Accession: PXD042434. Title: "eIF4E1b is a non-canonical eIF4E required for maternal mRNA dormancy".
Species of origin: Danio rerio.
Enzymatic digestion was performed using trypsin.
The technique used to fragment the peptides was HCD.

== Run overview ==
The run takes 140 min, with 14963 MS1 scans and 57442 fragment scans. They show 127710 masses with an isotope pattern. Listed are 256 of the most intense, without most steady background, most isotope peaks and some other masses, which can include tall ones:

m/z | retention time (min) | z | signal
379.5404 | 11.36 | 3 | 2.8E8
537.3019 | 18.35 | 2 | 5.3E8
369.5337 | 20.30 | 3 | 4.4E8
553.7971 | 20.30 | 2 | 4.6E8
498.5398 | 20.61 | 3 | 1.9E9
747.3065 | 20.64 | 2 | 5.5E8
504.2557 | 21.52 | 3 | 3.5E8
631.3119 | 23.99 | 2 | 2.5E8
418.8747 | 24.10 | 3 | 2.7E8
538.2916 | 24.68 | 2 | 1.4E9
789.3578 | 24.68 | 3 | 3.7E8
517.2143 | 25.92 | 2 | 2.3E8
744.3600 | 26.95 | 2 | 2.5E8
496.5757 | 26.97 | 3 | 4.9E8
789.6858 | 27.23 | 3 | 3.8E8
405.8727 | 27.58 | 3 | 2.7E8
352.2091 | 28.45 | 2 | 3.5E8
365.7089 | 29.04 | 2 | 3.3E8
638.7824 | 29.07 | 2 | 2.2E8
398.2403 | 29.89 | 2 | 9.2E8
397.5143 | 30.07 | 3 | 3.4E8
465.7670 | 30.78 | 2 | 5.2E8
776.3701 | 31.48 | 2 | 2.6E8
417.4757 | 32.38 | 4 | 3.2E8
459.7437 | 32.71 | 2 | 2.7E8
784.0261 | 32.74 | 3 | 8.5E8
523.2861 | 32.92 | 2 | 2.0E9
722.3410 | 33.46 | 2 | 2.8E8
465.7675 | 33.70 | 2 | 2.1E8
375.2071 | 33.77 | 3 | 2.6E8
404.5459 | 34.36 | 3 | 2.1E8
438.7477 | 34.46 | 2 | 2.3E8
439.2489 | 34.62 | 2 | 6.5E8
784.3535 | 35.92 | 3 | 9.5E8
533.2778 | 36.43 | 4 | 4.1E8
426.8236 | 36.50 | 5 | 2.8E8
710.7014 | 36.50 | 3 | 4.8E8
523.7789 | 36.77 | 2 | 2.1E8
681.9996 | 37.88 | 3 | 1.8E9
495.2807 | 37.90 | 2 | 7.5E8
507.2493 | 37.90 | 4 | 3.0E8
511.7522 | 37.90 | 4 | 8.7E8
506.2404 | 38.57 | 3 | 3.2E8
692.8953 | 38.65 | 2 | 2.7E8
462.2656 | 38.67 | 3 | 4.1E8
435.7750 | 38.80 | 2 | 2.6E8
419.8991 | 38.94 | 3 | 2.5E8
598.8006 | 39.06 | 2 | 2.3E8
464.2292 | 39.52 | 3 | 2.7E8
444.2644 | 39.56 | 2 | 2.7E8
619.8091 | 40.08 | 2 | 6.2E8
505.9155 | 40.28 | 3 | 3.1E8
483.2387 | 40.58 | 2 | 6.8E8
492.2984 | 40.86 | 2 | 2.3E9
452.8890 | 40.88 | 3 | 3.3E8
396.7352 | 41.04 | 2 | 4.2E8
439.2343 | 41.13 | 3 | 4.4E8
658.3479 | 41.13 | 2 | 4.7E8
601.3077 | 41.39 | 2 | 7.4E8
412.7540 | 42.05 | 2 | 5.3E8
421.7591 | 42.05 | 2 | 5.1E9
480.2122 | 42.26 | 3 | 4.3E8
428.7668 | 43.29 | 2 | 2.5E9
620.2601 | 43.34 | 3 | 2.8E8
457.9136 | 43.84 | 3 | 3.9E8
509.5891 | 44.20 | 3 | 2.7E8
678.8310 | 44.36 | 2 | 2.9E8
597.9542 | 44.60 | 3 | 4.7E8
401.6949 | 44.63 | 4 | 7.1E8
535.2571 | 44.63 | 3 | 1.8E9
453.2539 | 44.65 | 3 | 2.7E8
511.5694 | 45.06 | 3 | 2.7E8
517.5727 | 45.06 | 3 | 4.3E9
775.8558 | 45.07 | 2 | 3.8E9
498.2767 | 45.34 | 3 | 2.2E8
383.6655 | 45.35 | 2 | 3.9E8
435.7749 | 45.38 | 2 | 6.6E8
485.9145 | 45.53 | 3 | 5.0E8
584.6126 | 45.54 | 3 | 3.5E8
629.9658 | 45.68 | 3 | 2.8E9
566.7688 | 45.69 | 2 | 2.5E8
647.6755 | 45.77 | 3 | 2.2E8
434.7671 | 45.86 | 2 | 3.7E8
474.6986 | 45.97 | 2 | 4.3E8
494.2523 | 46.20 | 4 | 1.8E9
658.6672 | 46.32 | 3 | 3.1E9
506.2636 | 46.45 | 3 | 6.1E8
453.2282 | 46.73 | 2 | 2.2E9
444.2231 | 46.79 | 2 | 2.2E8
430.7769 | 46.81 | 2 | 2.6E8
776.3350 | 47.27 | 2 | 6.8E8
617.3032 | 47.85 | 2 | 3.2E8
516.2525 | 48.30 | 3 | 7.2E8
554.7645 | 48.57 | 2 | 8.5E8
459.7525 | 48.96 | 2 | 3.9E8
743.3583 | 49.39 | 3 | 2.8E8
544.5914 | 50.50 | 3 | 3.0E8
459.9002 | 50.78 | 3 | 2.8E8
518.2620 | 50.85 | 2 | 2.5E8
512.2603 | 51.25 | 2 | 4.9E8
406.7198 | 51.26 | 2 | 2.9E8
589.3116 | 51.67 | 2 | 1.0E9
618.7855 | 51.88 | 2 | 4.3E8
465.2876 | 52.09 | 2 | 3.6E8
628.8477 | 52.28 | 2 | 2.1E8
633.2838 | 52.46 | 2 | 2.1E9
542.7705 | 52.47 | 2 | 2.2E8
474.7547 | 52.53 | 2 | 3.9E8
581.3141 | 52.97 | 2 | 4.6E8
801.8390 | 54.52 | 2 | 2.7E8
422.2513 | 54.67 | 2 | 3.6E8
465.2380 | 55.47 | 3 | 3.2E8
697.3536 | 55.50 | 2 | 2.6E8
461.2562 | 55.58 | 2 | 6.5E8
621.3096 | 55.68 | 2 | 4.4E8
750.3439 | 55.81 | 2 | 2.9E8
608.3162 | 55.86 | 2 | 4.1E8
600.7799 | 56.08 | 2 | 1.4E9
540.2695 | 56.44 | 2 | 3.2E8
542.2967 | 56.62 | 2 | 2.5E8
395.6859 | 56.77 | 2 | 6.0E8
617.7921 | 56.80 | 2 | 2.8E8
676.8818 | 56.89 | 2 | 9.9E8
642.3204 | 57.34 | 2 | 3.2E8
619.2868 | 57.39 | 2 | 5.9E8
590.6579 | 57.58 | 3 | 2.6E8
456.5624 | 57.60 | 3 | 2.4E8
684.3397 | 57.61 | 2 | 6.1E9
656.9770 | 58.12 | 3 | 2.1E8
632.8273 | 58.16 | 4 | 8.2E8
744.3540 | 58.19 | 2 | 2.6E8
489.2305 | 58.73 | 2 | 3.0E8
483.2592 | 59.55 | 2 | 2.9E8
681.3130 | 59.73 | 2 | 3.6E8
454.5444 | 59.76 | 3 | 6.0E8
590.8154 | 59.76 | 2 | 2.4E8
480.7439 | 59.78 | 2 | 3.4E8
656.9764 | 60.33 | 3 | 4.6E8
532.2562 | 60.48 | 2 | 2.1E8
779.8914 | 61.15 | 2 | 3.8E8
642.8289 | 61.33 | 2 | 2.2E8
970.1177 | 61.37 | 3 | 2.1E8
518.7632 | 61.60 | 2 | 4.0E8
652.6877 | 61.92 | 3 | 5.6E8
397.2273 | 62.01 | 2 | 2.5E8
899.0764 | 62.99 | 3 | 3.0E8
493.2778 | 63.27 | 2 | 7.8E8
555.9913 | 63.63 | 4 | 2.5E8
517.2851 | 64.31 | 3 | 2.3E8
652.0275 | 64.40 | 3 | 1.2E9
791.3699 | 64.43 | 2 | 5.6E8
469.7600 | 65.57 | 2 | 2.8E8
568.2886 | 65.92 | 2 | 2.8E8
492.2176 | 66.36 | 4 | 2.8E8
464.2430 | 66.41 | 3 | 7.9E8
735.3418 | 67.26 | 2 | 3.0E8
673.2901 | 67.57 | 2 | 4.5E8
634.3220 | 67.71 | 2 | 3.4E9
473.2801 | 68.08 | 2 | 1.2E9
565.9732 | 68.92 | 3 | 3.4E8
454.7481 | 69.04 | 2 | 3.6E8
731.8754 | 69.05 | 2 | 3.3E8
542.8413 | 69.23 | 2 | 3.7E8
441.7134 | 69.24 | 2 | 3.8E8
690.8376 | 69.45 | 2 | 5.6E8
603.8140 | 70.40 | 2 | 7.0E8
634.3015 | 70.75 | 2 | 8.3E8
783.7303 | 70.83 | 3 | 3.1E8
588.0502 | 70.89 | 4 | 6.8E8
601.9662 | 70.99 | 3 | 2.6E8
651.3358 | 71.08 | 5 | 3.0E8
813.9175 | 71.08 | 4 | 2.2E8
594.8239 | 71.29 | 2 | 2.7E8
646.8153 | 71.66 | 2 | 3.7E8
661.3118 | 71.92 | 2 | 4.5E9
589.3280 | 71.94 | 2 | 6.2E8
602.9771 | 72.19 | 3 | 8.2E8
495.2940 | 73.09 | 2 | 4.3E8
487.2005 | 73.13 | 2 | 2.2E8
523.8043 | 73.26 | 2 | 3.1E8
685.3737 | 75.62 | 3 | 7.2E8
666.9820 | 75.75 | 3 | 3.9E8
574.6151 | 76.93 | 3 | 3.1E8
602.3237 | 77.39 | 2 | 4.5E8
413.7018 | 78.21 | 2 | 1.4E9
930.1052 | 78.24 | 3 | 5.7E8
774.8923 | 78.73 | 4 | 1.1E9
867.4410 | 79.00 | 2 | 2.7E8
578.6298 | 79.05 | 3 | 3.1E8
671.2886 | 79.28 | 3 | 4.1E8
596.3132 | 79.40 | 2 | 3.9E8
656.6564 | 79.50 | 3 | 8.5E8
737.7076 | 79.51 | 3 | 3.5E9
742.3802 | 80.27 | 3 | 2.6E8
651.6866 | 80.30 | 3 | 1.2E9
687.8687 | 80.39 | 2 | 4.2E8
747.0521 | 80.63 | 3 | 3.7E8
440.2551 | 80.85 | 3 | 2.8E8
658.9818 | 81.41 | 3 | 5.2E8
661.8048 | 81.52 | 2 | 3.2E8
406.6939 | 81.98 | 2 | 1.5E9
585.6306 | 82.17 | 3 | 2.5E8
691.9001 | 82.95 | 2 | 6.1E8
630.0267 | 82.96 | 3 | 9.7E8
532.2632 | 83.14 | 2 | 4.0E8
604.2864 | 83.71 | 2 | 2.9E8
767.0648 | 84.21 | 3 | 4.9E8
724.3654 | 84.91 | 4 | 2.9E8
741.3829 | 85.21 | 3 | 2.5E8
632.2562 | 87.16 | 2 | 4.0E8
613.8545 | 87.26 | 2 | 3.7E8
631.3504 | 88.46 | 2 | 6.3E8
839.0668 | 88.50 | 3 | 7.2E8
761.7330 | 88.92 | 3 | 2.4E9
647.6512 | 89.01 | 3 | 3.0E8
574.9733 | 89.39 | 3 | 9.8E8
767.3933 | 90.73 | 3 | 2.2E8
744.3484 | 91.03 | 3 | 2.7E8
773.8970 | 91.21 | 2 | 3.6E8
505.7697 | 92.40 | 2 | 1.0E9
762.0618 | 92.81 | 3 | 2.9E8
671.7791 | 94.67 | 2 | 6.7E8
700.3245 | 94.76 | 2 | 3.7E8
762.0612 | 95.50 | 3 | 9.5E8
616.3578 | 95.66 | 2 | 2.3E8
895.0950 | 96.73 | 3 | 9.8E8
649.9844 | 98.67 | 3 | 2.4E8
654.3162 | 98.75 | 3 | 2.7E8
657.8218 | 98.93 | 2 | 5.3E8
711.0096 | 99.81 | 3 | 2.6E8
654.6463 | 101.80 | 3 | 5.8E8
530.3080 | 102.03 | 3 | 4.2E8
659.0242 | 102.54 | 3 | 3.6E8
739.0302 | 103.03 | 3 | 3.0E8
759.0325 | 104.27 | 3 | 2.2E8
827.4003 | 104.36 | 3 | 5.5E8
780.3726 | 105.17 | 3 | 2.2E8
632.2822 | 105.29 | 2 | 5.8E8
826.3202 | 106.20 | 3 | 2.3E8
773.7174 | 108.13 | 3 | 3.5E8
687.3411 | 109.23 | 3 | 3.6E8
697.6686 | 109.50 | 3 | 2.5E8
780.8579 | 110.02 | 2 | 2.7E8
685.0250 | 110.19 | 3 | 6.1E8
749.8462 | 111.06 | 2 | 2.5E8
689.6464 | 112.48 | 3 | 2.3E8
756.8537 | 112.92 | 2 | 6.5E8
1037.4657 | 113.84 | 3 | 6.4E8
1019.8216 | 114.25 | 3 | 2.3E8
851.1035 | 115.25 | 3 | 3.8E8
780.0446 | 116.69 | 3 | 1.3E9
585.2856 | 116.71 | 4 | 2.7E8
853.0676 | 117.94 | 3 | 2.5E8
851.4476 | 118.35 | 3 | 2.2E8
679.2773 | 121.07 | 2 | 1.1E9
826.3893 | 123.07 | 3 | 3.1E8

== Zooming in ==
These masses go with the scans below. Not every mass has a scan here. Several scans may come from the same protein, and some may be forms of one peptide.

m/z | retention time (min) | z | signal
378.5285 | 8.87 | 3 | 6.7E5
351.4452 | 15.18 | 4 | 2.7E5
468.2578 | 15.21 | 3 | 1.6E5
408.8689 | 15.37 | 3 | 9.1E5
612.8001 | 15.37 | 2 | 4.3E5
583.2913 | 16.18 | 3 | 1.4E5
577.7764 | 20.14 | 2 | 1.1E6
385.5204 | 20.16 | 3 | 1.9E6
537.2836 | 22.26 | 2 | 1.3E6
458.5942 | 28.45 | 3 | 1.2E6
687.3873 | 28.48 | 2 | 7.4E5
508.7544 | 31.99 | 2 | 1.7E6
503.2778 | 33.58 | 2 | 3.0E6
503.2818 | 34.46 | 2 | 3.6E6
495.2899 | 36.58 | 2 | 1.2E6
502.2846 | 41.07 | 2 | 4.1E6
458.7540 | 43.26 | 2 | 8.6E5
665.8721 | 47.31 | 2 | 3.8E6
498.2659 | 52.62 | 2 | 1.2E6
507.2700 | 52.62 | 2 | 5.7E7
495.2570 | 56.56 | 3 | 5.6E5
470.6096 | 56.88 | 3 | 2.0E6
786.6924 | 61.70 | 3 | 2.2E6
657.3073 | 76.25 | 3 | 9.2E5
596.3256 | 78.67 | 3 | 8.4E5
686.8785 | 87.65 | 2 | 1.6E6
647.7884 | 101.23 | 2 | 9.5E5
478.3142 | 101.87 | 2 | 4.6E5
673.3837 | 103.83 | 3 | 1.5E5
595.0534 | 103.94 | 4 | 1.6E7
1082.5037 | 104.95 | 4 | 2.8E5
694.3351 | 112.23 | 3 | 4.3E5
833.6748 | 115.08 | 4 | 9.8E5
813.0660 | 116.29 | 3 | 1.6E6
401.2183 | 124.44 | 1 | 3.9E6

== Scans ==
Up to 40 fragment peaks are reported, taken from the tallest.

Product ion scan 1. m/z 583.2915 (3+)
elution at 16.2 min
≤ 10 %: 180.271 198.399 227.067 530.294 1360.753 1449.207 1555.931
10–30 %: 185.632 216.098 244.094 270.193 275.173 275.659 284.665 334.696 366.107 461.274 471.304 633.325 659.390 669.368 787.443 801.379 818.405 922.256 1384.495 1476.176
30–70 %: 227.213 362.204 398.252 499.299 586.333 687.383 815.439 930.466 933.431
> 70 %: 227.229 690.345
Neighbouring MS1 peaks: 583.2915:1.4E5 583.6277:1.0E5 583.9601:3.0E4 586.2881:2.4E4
ID: RIQTSTQDQGGDVSQK
Posterior probability: 0.99
From: Unconventional myosin-Vb (myo5b, A0A8M9P3E4)
Peak labels:
275.173	y2
362.204	y3
461.274	y4
633.325	y6
690.345	y7
818.405	y8
933.431	y9
270.193	b2
398.252	b3
499.299	b4
586.333	b5
687.383	b6
815.439	b7
930.466	b8
801.379	b15^2+
284.665	b5-H2O^2+
669.368	b6-H2O
471.304	a4
659.390	a6
787.443	a7
216.098	int SQ
244.094	int QD

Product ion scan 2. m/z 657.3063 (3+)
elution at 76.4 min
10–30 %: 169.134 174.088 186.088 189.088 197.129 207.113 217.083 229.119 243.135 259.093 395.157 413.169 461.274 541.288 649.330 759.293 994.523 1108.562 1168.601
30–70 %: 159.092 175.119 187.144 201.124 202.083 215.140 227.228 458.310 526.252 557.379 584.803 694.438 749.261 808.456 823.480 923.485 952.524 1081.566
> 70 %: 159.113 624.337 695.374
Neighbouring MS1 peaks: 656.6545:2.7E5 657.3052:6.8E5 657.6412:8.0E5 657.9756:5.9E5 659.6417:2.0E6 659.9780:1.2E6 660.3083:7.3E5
ID: NSTSEDDINADLAYNSLK
Posterior probability: 0.99
From: Unconventional myosin-Vb (myo5b, A0A8M9P3E4)
Peak labels:
461.274	y4
624.337	y5
695.374	y6
808.456	y7
923.485	y8
994.523	y9
1108.562	y10
202.083	b2
749.261	b7
174.088	a2

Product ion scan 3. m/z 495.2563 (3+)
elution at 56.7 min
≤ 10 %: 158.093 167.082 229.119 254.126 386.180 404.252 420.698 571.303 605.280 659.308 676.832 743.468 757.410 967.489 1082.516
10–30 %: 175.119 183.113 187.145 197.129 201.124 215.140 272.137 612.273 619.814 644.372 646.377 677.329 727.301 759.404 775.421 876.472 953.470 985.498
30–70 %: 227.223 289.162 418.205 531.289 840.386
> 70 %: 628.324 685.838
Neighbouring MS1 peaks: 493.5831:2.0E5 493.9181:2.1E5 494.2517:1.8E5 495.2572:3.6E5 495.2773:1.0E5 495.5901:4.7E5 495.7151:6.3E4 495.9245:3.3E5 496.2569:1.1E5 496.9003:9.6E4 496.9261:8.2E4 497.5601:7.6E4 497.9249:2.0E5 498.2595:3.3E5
ID: LDNRPEDILENR
Posterior probability: 0.99
From: GRIP and coiled-coil domain-containing protein 2 isoform X1 (gcc2, A0AC58GFB8)
Peak labels:
175.119	y1
289.162	y2
418.205	y3
531.289	y4
644.372	y5
759.404	y6
985.498	y8
571.303	y9^2+
628.324	y10^2+
685.838	y11^2+
229.119	b2
840.386	b7
420.698	b7^2+
953.470	b8
158.093	y1-NH3
272.137	y2-NH3
967.489	y8-H2O
619.814	y10-NH3^2+
676.832	y11-H2O^2+
677.329	y11-NH3^2+
201.124	a2
386.180	int DNR

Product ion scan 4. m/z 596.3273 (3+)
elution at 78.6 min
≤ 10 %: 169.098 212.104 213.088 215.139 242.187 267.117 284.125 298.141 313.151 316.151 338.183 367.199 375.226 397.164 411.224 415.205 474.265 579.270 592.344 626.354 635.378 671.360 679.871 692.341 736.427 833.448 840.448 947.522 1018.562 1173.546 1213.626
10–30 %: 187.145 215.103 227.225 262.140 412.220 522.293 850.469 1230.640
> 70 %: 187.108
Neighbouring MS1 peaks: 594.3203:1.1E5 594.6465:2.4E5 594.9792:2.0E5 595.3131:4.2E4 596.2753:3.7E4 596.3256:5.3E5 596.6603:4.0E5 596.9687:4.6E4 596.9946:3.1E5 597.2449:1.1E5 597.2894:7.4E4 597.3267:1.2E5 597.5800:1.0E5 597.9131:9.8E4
ID: DVTIKPDAPNTLFLDK
Posterior probability: 0.99
From: Geranylgeranyl transferase type-2 subunit beta (rabggtb, Q4V946)
Peak labels:
262.140	y2
375.226	y3
522.293	y4
635.378	y5
736.427	y6
850.469	y7
947.522	y8
474.265	y8^2+
1018.562	y9
1230.640	y11
679.871	y12^2+
215.103	b2
316.151	b3
840.448	b8
833.448	y7-NH3
671.360	y12-NH3^2+
298.141	b3-H2O
411.224	b4-H2O
187.108	a2
169.098	int AP
187.145	int TI-CO
212.104	int PN
213.088	int PD
215.139	int TI
242.187	int IK
284.125	int PDA
313.151	int PNT
412.220	int KPDA

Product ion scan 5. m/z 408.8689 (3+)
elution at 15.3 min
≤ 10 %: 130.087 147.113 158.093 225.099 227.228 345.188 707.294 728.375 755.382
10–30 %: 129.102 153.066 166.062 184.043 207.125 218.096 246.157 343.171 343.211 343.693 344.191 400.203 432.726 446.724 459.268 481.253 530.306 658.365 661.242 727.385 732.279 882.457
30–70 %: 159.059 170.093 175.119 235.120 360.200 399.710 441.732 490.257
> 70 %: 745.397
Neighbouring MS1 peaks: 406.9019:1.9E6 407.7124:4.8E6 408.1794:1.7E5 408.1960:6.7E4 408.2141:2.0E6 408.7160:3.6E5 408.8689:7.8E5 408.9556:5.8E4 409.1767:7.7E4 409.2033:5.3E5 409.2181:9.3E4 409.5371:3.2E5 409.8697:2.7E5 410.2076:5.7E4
ID: NMPHSQAVNAR
Posterior probability: 0.99
From: Unconventional myosin-Vb (myo5b, A0A8M9P3E4)
Peak labels:
175.119	y1
246.157	y2
360.200	y3
459.268	y4
530.306	y5
658.365	y6
745.397	y7
882.457	y8
441.732	y8^2+
490.257	y9^2+
158.093	y1-NH3
343.171	y3-NH3
727.385	y7-H2O
728.375	y7-NH3
432.726	y8-H2O^2+
481.253	y9-H2O^2+
218.096	a2
207.125	int PH-CO
225.099	int HS
235.120	int PH

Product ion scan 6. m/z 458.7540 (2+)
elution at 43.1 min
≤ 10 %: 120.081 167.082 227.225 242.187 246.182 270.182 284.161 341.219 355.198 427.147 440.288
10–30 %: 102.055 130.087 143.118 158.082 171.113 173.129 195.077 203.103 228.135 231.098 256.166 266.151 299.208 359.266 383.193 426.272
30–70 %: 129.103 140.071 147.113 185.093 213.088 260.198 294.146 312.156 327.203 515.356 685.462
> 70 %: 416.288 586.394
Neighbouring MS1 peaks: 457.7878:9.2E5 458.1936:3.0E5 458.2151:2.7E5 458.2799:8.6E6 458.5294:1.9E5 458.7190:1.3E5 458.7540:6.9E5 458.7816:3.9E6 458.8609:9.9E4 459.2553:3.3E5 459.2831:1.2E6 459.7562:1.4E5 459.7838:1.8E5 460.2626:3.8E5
ID: EDEALLVK
Posterior probability: 0.45
Next best: another sequence or form, 0.55
From: Unconventional myosin-Vb (myo5b, A0A8M9P3E4), if the peptide is right
Peak labels:
147.113	y1
246.182	y2
359.266	y3
129.103	y1-H2O
130.087	y1-NH3
427.147	b4-H2O
102.055	a1

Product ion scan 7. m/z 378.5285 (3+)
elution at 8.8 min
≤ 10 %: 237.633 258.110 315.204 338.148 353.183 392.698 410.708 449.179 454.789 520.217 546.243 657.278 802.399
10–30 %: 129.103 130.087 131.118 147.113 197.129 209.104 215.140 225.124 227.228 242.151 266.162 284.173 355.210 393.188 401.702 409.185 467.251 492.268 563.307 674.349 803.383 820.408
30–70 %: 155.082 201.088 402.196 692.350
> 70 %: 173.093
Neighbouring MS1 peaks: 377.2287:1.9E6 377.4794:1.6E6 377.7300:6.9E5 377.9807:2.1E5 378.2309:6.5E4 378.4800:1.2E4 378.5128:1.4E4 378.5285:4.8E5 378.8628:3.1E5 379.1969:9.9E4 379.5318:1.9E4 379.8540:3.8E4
ID: AELQEAHAHK
Posterior probability: 0.99
From: Unconventional myosin-Vb (myo5b, A0A8M9P3E4)
Peak labels:
147.113	y1
284.173	y2
355.210	y3
492.268	y4
563.307	y5
692.350	y6
820.408	y7
410.708	y7^2+
467.251	y8^2+
201.088	b2
129.103	y1-H2O
130.087	y1-NH3
266.162	y2-H2O
802.399	y7-H2O
803.383	y7-NH3
401.702	y7-H2O^2+
402.196	y7-NH3^2+
173.093	a2
209.104	int AH
242.151	int LQ
258.110	int QE
338.148	int EAH
409.185	int EAHA

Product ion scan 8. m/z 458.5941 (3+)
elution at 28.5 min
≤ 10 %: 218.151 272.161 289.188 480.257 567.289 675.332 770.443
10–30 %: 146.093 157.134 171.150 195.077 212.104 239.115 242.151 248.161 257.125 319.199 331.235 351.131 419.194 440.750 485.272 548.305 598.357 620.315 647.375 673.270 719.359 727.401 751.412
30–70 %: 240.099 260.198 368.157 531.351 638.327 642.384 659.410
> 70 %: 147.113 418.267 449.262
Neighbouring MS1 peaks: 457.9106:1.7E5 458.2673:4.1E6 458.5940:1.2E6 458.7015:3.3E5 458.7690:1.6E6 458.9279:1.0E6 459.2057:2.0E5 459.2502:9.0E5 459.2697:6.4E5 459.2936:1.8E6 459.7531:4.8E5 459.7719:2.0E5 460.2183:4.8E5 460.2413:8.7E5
ID: KVQELEVTQATK
Posterior probability: 0.95
From: Unconventional myosin-Vb (myo5b, A0A8M9P3E4)
Peak labels:
147.113	y1
248.161	y2
319.199	y3
548.305	y5
647.375	y6
485.272	b4
598.357	b5
727.401	b6
Likely co-fragmented peptide: QQQLSALK/2 at m/z 458.27, with b2 257.125, y2 260.198, y3 331.235, y4 418.267, y5 531.351, y6 659.410

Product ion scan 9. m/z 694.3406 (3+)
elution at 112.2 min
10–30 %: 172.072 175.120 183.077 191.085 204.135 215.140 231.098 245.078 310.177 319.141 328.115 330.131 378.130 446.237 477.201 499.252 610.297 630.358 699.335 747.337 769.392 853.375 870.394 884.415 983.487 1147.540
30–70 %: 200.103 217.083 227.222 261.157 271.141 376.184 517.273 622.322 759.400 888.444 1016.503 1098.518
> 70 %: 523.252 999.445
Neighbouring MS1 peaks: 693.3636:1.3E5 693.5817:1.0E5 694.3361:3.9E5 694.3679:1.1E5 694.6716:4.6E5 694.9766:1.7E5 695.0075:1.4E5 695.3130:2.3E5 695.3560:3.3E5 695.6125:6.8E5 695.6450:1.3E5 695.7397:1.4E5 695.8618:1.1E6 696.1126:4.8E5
ID: AQALDAEGNLVDDFVFDGGK
Posterior probability: 0.90
From: L-2-hydroxyglutarate dehydrogenase, mitochondrial (l2hgdh, B8A6D3)
Peak labels:
204.135	y2
261.157	y3
376.184	y4
523.252	y5
622.322	y6
769.392	y7
884.415	y8
999.445	y9
1098.518	y10
200.103	b2
271.141	b3
499.252	b5
699.335	b7
870.394	b9
983.487	b10
183.077	b2-NH3
853.375	b9-NH3
172.072	int GN
330.131	int VDD
378.130	int DDF
477.201	int VDDF

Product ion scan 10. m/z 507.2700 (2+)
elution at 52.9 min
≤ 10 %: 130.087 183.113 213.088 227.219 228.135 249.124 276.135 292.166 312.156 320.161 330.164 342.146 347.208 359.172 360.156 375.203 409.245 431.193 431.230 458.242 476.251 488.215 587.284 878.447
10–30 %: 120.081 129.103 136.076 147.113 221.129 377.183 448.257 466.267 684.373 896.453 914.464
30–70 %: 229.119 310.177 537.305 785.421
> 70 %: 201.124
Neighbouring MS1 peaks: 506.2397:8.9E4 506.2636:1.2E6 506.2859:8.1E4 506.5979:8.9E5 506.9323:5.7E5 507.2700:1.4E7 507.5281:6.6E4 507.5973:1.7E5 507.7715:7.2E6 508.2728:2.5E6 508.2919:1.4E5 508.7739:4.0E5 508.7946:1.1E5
ID: VETFAGVYK
Posterior probability: 0.99
From: Small ribosomal subunit protein eS7 (rps7, P62084)
Peak labels:
147.113	y1
310.177	y2
409.245	y3
466.267	y4
537.305	y5
684.373	y6
785.421	y7
914.464	y8
229.119	b2
330.164	b3
129.103	y1-H2O
130.087	y1-NH3
292.166	y2-H2O
448.257	y4-H2O
896.453	y8-H2O
312.156	b3-H2O
587.284	b6-H2O
201.124	a2
221.129	int TF-CO
228.135	int AGV
249.124	int TF
276.135	int FAG
320.161	int TFA
375.203	int FAGV
377.183	int TFAG
120.081	F immonium
136.076	Y immonium

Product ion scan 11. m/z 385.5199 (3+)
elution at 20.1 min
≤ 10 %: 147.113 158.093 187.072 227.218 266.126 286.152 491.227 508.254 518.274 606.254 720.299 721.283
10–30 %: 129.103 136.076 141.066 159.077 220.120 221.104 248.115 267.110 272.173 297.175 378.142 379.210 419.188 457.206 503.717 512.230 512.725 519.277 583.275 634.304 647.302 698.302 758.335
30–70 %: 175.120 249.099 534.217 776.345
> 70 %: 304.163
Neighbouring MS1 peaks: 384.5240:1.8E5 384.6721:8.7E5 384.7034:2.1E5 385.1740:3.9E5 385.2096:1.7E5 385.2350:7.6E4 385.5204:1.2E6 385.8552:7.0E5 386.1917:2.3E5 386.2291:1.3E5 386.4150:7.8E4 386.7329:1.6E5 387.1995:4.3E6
ID: LQHELDDER
Posterior probability: 0.99
From: Unconventional myosin-Vb (myo5b, A0A8M9P3E4)
Peak labels:
175.120	y1
304.163	y2
419.188	y3
534.217	y4
647.302	y5
776.345	y6
457.206	y7^2+
379.210	b3
508.254	b4
158.093	y1-NH3
286.152	y2-H2O
758.335	y6-H2O
512.230	y8-H2O^2+
512.725	y8-NH3^2+
491.227	b4-NH3
249.099	int HE-H2O
266.126	int QH
267.110	int HE

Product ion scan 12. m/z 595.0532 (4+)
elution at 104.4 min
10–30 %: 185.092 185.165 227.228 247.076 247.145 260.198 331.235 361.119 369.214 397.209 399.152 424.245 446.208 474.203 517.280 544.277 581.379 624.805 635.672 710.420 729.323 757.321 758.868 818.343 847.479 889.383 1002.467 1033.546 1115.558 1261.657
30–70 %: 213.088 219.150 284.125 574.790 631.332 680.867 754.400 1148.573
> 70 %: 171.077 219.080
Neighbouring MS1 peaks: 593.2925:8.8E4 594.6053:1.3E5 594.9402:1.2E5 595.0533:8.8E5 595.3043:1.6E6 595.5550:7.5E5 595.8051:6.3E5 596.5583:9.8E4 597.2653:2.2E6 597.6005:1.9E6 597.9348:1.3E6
ID: no confident match

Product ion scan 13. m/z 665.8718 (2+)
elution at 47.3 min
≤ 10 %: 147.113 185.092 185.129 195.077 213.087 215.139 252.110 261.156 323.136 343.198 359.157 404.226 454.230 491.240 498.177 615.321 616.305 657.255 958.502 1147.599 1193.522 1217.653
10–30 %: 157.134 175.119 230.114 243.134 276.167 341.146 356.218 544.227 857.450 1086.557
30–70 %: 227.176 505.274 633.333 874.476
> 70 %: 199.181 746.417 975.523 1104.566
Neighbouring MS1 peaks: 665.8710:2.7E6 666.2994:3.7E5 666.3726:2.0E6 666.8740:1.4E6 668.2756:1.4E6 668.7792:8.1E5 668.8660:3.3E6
ID: LLETQLQTQTR
Posterior probability: 0.99
From: Unconventional myosin-Vb (myo5b, A0A8M9P3E4)
Peak labels:
175.119	y1
276.167	y2
404.226	y3
505.274	y4
633.333	y5
746.417	y6
874.476	y7
975.523	y8
1104.566	y9
1217.653	y10
227.176	b2
356.218	b3
615.321	y5-H2O
616.305	y5-NH3
857.450	y7-NH3
958.502	y8-NH3
1086.557	y9-H2O
199.181	a2
215.139	int LE-CO
230.114	int TQ
243.134	int LE
341.146	int ETQ-H2O
343.198	int TQL
359.157	int ETQ

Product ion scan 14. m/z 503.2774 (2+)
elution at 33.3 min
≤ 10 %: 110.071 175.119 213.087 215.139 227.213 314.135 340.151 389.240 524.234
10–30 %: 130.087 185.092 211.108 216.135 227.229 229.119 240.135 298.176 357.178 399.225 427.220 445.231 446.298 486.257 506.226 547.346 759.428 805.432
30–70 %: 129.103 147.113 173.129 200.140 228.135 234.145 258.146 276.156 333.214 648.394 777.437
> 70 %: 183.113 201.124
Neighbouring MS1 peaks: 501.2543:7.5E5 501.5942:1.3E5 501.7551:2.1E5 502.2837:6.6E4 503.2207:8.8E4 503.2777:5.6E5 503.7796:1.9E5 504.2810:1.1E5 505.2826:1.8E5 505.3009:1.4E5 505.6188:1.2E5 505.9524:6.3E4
ID: TVLETEVSK
Posterior probability: 0.98
From: Unconventional myosin-Vb (myo5b, A0A8M9P3E4)
Peak labels:
147.113	y1
234.145	y2
333.214	y3
805.432	y7
201.124	b2
129.103	y1-H2O
130.087	y1-NH3
216.135	y2-H2O
445.231	y4-NH3
183.113	b2-H2O
173.129	a2
211.108	int EV-H2O
229.119	int EV

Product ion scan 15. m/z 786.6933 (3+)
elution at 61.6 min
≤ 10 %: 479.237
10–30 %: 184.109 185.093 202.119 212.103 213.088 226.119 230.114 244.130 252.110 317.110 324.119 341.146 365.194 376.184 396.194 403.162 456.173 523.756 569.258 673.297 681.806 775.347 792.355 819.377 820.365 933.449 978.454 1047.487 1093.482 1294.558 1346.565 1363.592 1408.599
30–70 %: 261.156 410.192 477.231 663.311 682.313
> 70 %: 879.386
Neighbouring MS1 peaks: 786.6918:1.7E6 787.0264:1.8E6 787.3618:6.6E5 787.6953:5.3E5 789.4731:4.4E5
ID: QTENLNHINSNDVSEWTDNK
Posterior probability: 0.99
From: Unconventional myosin-Vb (myo5b, A0A8M9P3E4)
Peak labels:
261.156	y2
376.184	y3
477.231	y4
663.311	y5
792.355	y6
879.386	y7
978.454	y8
1093.482	y9
1294.558	y11
1408.599	y12
230.114	b2
244.130	y2-NH3
212.103	b2-H2O
213.088	b2-NH3
341.146	b3-H2O
456.173	b4-NH3
569.258	b5-NH3
682.313	b6-H2O
819.377	b7-H2O
820.365	b7-NH3
410.192	b7-H2O^2+
933.449	b8-NH3
1047.487	b9-NH3
523.756	b9-H2O^2+
1363.592	b12-NH3
681.806	b12-H2O^2+
775.347	b14-NH3^2+
202.119	a2
252.110	int NH
317.110	int SND
365.194	int LNH
403.162	int SEW
479.237	int NLNH

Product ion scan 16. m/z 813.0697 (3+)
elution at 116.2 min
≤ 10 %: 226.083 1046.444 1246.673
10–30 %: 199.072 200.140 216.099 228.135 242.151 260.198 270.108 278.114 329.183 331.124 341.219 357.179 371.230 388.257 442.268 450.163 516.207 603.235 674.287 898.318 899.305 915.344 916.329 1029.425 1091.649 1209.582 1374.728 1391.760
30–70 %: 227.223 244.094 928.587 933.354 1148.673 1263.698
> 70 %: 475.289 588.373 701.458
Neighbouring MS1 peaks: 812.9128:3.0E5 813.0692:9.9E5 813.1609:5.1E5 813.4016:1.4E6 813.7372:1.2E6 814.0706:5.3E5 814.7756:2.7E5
ID: ASENNSSNELQDGYNLLLSQLK
Posterior probability: 0.99
From: Unconventional myosin-Vb (myo5b, A0A8M9P3E4)
Peak labels:
260.198	y2
388.257	y3
475.289	y4
588.373	y5
701.458	y6
928.587	y8
1091.649	y9
1148.673	y10
1263.698	y11
1391.760	y12
516.207	b5
603.235	b6
933.354	b9
1046.444	b10
371.230	y3-NH3
1246.673	y11-NH3
1374.728	y12-NH3
270.108	b3-H2O
915.344	b9-H2O
916.329	b9-NH3
1029.425	b10-NH3
200.140	int NL-CO
216.099	int SQ
226.083	int EN-H2O
228.135	int NL
242.151	int LQ
244.094	int EN
278.114	int YN
329.183	int LSQ
331.124	int SEN
341.219	int NLL
357.179	int NEL
442.268	int LLSQ
450.163	int DGYN

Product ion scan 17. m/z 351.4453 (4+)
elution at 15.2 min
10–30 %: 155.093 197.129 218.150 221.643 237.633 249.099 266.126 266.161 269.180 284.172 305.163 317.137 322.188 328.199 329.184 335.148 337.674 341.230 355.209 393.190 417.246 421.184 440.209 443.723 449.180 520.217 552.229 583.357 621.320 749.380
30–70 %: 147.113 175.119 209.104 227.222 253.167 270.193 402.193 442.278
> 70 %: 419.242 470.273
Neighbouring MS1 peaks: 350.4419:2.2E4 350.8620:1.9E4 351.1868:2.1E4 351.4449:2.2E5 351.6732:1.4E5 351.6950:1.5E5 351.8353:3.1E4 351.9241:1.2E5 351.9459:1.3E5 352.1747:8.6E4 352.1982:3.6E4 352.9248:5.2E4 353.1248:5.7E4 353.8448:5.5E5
Compared with scan 7, this peptide measures about 269.19 Da heavier. Shared peaks include scan 7's y1, y2 and y3. Moved by the same mass: scan 7's b2 to 470.273 (b4 here).
ID: LRAELQEAHAHK
Posterior probability: 0.99
From: Unconventional myosin-Vb (myo5b, A0A8M9P3E4)
Peak labels:
147.113	y1
284.172	y2
355.209	y3
270.193	b2
341.230	b3
470.273	b4
583.357	b5
266.161	y2-H2O
337.674	y6-H2O^2+
402.193	y7-NH3^2+
253.167	b2-NH3
442.278	a4

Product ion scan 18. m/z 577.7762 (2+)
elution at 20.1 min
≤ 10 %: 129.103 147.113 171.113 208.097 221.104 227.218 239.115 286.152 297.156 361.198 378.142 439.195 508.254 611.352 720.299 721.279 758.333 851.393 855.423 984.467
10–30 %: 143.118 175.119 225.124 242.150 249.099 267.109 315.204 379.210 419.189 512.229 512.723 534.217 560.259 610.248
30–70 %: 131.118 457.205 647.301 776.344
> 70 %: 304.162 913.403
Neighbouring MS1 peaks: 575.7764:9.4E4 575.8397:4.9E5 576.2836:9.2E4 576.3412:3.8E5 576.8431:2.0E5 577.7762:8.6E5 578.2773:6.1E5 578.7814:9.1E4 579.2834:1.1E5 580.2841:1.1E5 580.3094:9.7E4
Same neutral mass as scan 11, in a different charge state and at about the same time. Recurring here: scan 11's b4, y1, y2, y3, y4, y5, y6 and y7^2+.
ID: LQHELDDER
Posterior probability: 0.99
From: Unconventional myosin-Vb (myo5b, A0A8M9P3E4)
Peak labels:
175.119	y1
304.162	y2
419.189	y3
534.217	y4
647.301	y5
776.344	y6
913.403	y7
457.205	y7^2+
242.150	b2
379.210	b3
508.254	b4
851.393	b7
286.152	y2-H2O
758.333	y6-H2O
512.229	y8-H2O^2+
512.723	y8-NH3^2+
225.124	b2-NH3
361.198	b3-H2O
239.115	int HE-CO
249.099	int HE-H2O
267.109	int HE

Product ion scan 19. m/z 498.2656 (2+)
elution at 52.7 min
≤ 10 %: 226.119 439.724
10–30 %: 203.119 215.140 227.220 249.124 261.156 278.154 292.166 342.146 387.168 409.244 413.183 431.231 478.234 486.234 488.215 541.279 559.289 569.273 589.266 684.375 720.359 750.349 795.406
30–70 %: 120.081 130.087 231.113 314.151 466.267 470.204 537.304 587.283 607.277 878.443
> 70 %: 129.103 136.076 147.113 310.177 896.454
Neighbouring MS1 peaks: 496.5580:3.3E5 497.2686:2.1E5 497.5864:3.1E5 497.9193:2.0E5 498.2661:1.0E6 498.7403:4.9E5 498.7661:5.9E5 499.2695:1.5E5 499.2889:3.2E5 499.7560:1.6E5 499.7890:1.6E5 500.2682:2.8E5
Relative to scan 10, the neutral mass is about 18.01 Da lighter. The peaks in common include that scan's y1, y2, y3, y4, y5 and y6. Moved by the same mass: that scan's y8 to 896.454.
ID: VET(-18.01)FAGVYK
Posterior probability: 0.60
Next best: VE(-18.01)TFAGVYK, 0.25
From: Small ribosomal subunit protein eS7 (rps7, P62084)
Peak labels, assuming the first:
147.113	y1
310.177	y2
409.244	y3
466.267	y4
537.304	y5
684.375	y6
896.454	y8
587.283	b6
129.103	y1-H2O
130.087	y1-NH3
292.166	y2-H2O
878.443	y8-H2O
439.724	y8-H2O^2+
569.273	b6-H2O
559.289	a6
203.119	int T(-18.01)F-CO
231.113	int T(-18.01)F
120.081	F immonium
136.076	Y immonium

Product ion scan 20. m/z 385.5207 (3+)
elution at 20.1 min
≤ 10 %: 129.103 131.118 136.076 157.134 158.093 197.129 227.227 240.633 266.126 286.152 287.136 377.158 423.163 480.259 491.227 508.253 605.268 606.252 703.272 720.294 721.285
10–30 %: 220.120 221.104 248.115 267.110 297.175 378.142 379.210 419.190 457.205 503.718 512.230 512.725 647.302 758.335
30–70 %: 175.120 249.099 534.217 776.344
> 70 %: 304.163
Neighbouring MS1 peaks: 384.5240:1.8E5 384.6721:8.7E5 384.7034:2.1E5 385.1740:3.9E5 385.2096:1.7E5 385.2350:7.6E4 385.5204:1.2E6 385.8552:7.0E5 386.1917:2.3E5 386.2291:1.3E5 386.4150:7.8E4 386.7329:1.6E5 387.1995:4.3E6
The same precursor as scan 11 and at about the same time. Shared peaks include that scan's b4, y1, y2, y3, y4, y5, y6 and y7^2+.
ID: LQHELDDER
Posterior probability: 0.99
From: Unconventional myosin-Vb (myo5b, A0A8M9P3E4)
Peak labels:
175.120	y1
304.163	y2
419.190	y3
534.217	y4
647.302	y5
776.344	y6
457.205	y7^2+
379.210	b3
508.253	b4
158.093	y1-NH3
286.152	y2-H2O
287.136	y2-NH3
758.335	y6-H2O
512.230	y8-H2O^2+
512.725	y8-NH3^2+
491.227	b4-NH3
480.259	a4
249.099	int HE-H2O
266.126	int QH
267.110	int HE

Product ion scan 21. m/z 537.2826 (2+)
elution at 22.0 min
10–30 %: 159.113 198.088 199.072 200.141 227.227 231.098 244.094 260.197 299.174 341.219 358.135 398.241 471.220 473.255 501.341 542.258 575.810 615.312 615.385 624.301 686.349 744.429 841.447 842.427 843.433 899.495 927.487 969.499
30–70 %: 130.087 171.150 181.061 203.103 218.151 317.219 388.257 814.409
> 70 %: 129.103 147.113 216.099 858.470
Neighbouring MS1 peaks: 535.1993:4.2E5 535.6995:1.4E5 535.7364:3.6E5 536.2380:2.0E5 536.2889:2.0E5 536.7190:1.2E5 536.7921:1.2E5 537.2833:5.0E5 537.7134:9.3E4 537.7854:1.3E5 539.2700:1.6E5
ID: SQNENLAVAK
Posterior probability: 0.99
From: Unconventional myosin-Vb (myo5b, A0A8M9P3E4)
Peak labels:
147.113	y1
218.151	y2
317.219	y3
388.257	y4
501.341	y5
615.385	y6
744.429	y7
858.470	y8
216.099	b2
129.103	y1-H2O
130.087	y1-NH3
200.141	y2-H2O
841.447	y8-NH3
969.499	y9-NH3
198.088	b2-H2O
199.072	b2-NH3
244.094	int NE
299.174	int NLA
358.135	int NEN
398.241	int NLAV
471.220	int NENL

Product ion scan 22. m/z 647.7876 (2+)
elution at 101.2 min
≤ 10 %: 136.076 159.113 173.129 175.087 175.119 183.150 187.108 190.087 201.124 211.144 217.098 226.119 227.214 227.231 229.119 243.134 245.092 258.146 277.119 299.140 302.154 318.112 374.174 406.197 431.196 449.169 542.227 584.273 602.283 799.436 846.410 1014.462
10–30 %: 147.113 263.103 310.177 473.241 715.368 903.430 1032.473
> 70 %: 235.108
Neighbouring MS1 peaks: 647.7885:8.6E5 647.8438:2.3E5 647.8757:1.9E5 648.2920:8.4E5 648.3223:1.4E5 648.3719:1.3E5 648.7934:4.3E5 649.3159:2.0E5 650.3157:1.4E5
ID: DFEGMLEYYK
Posterior probability: 0.99
From: Unconventional myosin-Vb (myo5b, A0A8M9P3E4)
Peak labels:
147.113	y1
310.177	y2
473.241	y3
602.283	y4
715.368	y5
846.410	y6
903.430	y7
1032.473	y8
263.103	b2
449.169	b4
584.273	y4-H2O
1014.462	y8-H2O
245.092	b2-H2O
235.108	a2
243.134	int LE
277.119	int FE
302.154	int GML
318.112	int EGM
374.174	int MLE
406.197	int LEY
431.196	int EGML
136.076	Y immonium

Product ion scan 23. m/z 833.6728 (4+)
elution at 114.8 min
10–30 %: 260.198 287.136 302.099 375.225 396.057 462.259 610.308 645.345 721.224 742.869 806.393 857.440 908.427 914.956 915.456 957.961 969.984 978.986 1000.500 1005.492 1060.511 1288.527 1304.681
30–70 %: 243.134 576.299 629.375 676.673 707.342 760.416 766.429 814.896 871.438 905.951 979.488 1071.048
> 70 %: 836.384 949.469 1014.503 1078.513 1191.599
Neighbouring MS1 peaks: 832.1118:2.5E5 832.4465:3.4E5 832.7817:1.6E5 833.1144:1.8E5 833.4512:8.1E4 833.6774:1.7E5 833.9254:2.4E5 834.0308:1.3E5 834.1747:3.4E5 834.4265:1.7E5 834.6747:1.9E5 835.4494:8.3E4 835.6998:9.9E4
ID: IVKPN(+0.98)GEKPDEFESGISQALLELEMNSDLK
Posterior probability: 0.80
Next best: another sequence or form, 0.20
From: Small ribosomal subunit protein eS7 (rps7, P62084), if the peptide is right
Peak labels:
260.198	y2
375.225	y3
462.259	y4
576.299	y5
707.342	y6
836.384	y7
949.469	y8
1078.513	y9
1191.599	y10
1304.681	y11
742.869	b13^2+
814.896	b15^2+
871.438	b16^2+
914.956	b17^2+
610.308	b17^3+
978.986	b18^2+
1014.503	b19^2+
676.673	b19^3+
1071.048	b20^2+
1060.511	y9-H2O
905.951	b17-H2O^2+
969.984	b18-H2O^2+
1005.492	b19-H2O^2+
243.134	int LE
287.136	int SQA
302.099	int N(+0.98)GE
915.456	b17^2+ 13C
979.488	b18^2+ 13C

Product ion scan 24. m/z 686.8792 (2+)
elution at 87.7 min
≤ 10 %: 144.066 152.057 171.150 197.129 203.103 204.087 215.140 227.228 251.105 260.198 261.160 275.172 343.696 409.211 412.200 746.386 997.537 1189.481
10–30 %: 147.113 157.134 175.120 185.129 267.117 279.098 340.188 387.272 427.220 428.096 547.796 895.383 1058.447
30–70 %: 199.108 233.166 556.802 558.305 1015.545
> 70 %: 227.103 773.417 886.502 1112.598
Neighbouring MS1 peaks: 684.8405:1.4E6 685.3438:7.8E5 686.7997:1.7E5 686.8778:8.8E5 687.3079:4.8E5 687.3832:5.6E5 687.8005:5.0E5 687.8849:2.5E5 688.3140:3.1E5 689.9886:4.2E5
ID: FIPELSPSDVIR
Posterior probability: 0.99
From: L-2-hydroxyglutarate dehydrogenase, mitochondrial (l2hgdh, B8A6D3)
Peak labels:
175.120	y1
387.272	y3
343.696	y6^2+
773.417	y7
886.502	y8
1015.545	y9
1112.598	y10
556.802	y10^2+
261.160	b2
997.537	y9-H2O
547.796	y10-H2O^2+
233.166	a2
199.108	int PE-CO
227.103	int PE
340.188	int IPE
427.220	int PELS

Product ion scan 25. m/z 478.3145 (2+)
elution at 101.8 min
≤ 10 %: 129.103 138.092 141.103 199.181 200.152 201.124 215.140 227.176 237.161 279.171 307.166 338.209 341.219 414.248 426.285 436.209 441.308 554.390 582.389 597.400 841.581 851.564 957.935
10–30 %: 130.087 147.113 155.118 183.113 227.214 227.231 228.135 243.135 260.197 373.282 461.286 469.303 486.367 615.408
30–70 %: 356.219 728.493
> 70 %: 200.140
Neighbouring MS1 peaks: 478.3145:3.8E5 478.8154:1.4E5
ID: NLLEILIK
Posterior probability: 0.99
From: Unconventional myosin-Vb (myo5b, A0A8M9P3E4)
Peak labels:
147.113	y1
260.197	y2
373.282	y3
486.367	y4
615.408	y5
728.493	y6
841.581	y7
228.135	b2
341.219	b3
129.103	y1-H2O
130.087	y1-NH3
597.400	y5-H2O
200.140	a2
199.181	int LL-CO
215.140	int LE-CO
227.176	int LL
243.135	int LE
338.209	int LLE-H2O
356.219	int LLE
469.303	int LLEI

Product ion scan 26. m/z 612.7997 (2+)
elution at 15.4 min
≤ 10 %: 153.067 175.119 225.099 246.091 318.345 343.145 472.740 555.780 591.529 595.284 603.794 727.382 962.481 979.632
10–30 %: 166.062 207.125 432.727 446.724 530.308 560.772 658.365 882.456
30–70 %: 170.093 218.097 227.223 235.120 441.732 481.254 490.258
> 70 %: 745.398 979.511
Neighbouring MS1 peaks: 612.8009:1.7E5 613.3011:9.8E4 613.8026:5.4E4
Same neutral mass as scan 5, at another charge and at about the same time. The peaks in common include scan 5's y1, y5, y6, y7, y8, y8^2+ and y9^2+.
ID: NMPHSQAVNAR
Posterior probability: 0.99
From: Unconventional myosin-Vb (myo5b, A0A8M9P3E4)
Peak labels:
175.119	y1
530.308	y5
658.365	y6
745.398	y7
882.456	y8
441.732	y8^2+
979.511	y9
490.258	y9^2+
555.780	y10^2+
246.091	b2
343.145	b3
727.382	y7-H2O
432.727	y8-H2O^2+
962.481	y9-NH3
481.254	y9-H2O^2+
218.097	a2
603.794	prec-H2O^2+
207.125	int PH-CO
225.099	int HS
235.120	int PH

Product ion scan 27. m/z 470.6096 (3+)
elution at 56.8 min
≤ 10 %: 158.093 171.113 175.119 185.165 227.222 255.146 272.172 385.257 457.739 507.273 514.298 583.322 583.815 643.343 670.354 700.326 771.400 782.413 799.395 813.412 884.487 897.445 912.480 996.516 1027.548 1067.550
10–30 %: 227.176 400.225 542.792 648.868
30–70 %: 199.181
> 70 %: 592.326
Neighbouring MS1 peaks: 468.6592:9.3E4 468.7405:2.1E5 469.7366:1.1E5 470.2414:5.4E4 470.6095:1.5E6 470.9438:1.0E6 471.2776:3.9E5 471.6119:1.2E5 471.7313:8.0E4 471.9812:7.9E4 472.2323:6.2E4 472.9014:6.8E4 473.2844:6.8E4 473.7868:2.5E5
ID: LIVAVDREEIPR
Posterior probability: 0.99
From: L-2-hydroxyglutarate dehydrogenase, mitochondrial (l2hgdh, B8A6D3)
Peak labels:
175.119	y1
272.172	y2
385.257	y3
514.298	y4
643.343	y5
400.225	y6^2+
457.739	y7^2+
507.273	y8^2+
542.792	y9^2+
592.326	y10^2+
648.868	y11^2+
227.176	b2
158.093	y1-NH3
255.146	y2-NH3
782.413	y6-NH3
897.445	y7-NH3
996.516	y8-NH3
1067.550	y9-NH3
583.322	y10-H2O^2+
583.815	y10-NH3^2+
199.181	a2
171.113	int VA

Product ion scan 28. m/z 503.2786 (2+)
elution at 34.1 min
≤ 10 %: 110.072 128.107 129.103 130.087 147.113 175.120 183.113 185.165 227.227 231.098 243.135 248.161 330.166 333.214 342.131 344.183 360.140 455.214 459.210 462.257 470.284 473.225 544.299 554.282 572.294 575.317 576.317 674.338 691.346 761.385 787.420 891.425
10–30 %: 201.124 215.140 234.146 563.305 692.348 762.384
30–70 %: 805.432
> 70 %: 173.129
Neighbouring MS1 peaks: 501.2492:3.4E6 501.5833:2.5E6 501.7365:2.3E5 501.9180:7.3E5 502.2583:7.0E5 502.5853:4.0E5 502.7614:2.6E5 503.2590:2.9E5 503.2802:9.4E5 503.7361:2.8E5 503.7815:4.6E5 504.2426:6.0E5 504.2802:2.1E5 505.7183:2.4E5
Same precursor as scan 14. The peaks in common include that scan's b2, y1, y2, y3 and y7.
ID: TVLETEVSK
Posterior probability: 0.99
From: Unconventional myosin-Vb (myo5b, A0A8M9P3E4)
Peak labels:
147.113	y1
234.146	y2
333.214	y3
462.257	y4
563.305	y5
692.348	y6
805.432	y7
201.124	b2
544.299	b5
129.103	y1-H2O
130.087	y1-NH3
674.338	y6-H2O
787.420	y7-H2O
183.113	b2-H2O
173.129	a2
215.140	int LE-CO
231.098	int ET
243.135	int LE
330.166	int TEV
342.131	int ETE-H2O
344.183	int LET
360.140	int ETE
459.210	int ETEV
473.225	int LETE

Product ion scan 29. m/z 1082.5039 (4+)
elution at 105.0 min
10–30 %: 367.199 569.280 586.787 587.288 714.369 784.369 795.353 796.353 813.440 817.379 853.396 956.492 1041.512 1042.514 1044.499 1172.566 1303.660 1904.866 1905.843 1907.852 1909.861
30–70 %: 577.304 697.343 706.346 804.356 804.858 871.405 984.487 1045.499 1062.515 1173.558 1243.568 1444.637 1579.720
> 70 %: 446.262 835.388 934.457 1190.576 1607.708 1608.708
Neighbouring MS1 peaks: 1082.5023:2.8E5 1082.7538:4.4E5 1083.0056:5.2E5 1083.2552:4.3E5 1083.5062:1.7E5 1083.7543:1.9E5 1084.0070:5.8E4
ID: RNPSNQSSLGSDSNYPSISLSEVGDTDDTIQQVEEMGIEK
Posterior probability: 0.90
From: Unconventional myosin-Vb (myo5b, A0A8M9P3E4)
Peak labels:
446.262	y4
577.304	y5
706.346	y6
835.388	y7
934.457	y8
1062.515	y9
1190.576	y10
1303.660	y11
1907.852	y17
569.280	b5
697.343	b6
784.369	b7
871.405	b8
984.487	b9
1041.512	b10
1243.568	b12
1444.637	b14
1607.708	b15
804.356	b15^2+
1904.866	b18
817.379	y7-H2O
1044.499	y9-H2O
1045.499	y9-NH3
1172.566	y10-H2O
1173.558	y10-NH3
586.787	y10-H2O^2+
853.396	b8-H2O
795.353	b15-H2O^2+
956.492	a9
1579.720	a15
587.288	y10-H2O^2+ 13C
804.858	b15^2+ 13C
1042.514	b10 13C
1608.708	b15 13C

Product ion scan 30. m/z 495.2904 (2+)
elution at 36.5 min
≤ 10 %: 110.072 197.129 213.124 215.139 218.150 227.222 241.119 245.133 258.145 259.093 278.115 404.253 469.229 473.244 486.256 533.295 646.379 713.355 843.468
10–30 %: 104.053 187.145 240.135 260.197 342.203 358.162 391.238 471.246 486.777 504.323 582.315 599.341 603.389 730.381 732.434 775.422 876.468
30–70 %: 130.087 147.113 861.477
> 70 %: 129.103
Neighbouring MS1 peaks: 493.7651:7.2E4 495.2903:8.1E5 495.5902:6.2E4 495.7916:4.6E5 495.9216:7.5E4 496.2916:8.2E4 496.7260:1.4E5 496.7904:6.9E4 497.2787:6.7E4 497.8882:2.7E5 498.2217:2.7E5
ID: KEEVLMLK
Posterior probability: 0.99
From: Unconventional myosin-Vb (myo5b, A0A8M9P3E4)
Peak labels:
147.113	y1
260.197	y2
391.238	y3
504.323	y4
603.389	y5
732.434	y6
861.477	y7
258.145	b2
486.256	b4
599.341	b5
730.381	b6
843.468	b7
129.103	y1-H2O
130.087	y1-NH3
240.135	b2-H2O
241.119	b2-NH3
469.229	b4-NH3
582.315	b5-NH3
713.355	b6-NH3
486.777	prec-NH3^2+
245.133	int LM
259.093	int EE
342.203	int EVL
358.162	int EEV
471.246	int EEVL
473.244	int EVLM
104.053	M immonium

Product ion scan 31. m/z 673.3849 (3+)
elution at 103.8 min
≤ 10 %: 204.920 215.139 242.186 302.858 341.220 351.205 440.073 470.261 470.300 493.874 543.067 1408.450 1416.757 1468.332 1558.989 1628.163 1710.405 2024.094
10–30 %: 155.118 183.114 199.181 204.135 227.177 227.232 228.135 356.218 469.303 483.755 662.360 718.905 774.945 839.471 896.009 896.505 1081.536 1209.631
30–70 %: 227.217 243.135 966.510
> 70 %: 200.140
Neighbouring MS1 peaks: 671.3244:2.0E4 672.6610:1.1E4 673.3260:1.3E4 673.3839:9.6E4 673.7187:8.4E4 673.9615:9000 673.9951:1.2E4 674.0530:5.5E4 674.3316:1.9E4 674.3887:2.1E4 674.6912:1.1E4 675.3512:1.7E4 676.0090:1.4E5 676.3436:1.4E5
Relative to scan 25, the neutral mass is about 1062.52 Da heavier. The peaks in common include scan 25's b2 and b3. Shifted by that mass: that scan's y1 to 1209.631 (y10 here).
ID: NLLEILIKDPDKFQFGK
Posterior probability: 0.99
From: Unconventional myosin-Vb (myo5b, A0A8M9P3E4)
Peak labels:
204.135	y2
351.205	y3
966.510	y8
483.755	y8^2+
1081.536	y9
1209.631	y10
774.945	y13^2+
839.471	y14^2+
896.009	y15^2+
228.135	b2
341.220	b3
470.261	b4
200.140	a2
199.181	int LL-CO
215.139	int LE-CO
227.177	int LL
242.186	int IK
243.135	int LE
356.218	int LLE
469.303	int LLEI
470.300	int LIKD
896.505	y15^2+ 13C

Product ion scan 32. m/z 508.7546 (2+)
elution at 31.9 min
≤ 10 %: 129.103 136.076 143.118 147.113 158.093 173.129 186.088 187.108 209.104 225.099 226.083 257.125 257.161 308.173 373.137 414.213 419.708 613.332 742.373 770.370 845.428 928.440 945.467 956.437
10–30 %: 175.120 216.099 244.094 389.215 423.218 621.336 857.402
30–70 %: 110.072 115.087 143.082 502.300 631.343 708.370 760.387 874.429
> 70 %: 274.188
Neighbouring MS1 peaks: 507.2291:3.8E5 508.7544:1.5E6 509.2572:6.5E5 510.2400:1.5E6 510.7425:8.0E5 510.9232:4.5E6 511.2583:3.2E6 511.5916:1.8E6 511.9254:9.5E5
ID: AANEELDVR
Posterior probability: 0.99
From: Unconventional myosin-Vb (myo5b, A0A8M9P3E4)
Peak labels:
175.120	y1
274.188	y2
389.215	y3
502.300	y4
631.343	y5
760.387	y6
874.429	y7
945.467	y8
143.082	b2
257.125	b3
158.093	y1-NH3
257.161	y2-NH3
613.332	y5-H2O
742.373	y6-H2O
857.402	y7-NH3
928.440	y8-NH3
115.087	a2
186.088	int AN
216.099	int NE-CO
226.083	int NE-H2O
244.094	int NE
373.137	int NEE

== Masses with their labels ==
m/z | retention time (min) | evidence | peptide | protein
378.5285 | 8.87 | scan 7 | AELQEAHAHK | myo5b
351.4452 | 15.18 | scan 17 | LRAELQEAHAHK | myo5b
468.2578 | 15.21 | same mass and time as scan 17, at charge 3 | LRAELQEAHAHK | myo5b
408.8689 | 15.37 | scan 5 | NMPHSQAVNAR | myo5b
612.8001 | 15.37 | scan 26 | NMPHSQAVNAR | myo5b
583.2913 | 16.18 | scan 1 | RIQTSTQDQGGDVSQK | myo5b
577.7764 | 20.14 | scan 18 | LQHELDDER | myo5b
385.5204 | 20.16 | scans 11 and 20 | LQHELDDER | myo5b
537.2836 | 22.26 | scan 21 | SQNENLAVAK | myo5b
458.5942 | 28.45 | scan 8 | KVQELEVTQATK | myo5b
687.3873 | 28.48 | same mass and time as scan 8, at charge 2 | KVQELEVTQATK | myo5b
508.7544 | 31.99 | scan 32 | AANEELDVR | myo5b
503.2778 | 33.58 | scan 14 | TVLETEVSK | myo5b
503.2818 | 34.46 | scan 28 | TVLETEVSK | myo5b
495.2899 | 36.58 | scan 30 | KEEVLMLK | myo5b
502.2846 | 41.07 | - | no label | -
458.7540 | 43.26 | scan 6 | EDEALLVK (only a guess) | myo5b, if the peptide is right
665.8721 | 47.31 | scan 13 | LLETQLQTQTR | myo5b
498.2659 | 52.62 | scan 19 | VET(-18.01)FAGVYK (site uncertain) | rps7
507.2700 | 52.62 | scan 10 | VETFAGVYK | rps7
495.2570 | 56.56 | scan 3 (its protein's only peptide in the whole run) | LDNRPEDILENR | gcc2 (rests on one peptide)
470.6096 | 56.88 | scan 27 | LIVAVDREEIPR | l2hgdh
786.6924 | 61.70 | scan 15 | QTENLNHINSNDVSEWTDNK | myo5b
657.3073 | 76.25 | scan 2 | NSTSEDDINADLAYNSLK | myo5b
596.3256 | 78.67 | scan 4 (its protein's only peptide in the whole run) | DVTIKPDAPNTLFLDK | rabggtb (rests on one peptide)
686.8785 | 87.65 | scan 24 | FIPELSPSDVIR | l2hgdh
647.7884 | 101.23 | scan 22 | DFEGMLEYYK | myo5b
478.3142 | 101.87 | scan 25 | NLLEILIK | myo5b
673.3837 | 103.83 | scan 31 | NLLEILIKDPDKFQFGK | myo5b
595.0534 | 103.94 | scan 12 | no label | -
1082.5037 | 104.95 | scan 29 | RNPSNQSSLGSDSNYPSISLSEVGDTDDTIQQVEEMGIEK | myo5b
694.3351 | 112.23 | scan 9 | AQALDAEGNLVDDFVFDGGK | l2hgdh
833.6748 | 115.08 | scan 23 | IVKPN(+0.98)GEKPDEFESGISQALLELEMNSDLK (uncertain) | rps7, if the peptide is right
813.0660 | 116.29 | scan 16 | ASENNSSNELQDGYNLLLSQLK | myo5b
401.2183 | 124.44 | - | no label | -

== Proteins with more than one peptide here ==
- Scans 1, 2, 5, 7, 8, 11, 13, 14, 15, 16, 17, 18, 20, 21, 22, 25, 26, 28, 29, 30, 31 and 32: 18 peptides of Unconventional myosin-Vb (myo5b, A0A8M9P3E4). These scans cover residues 391-401, 724-740, 940-958, 986-997, 1035-1050, 1054-1062, 1097-1136, 1181-1198, 1224-1262, 1271-1290, 1333-1343, 1424-1435 and 1452-1461 of its 1840 residues. Scan 6 may belong here too.
- Scans 9, 24 and 27: 3 peptides of L-2-hydroxyglutarate dehydrogenase, mitochondrial (l2hgdh, B8A6D3). These scans cover residues 126-137, 377-388 and 395-414 of its 452 residues.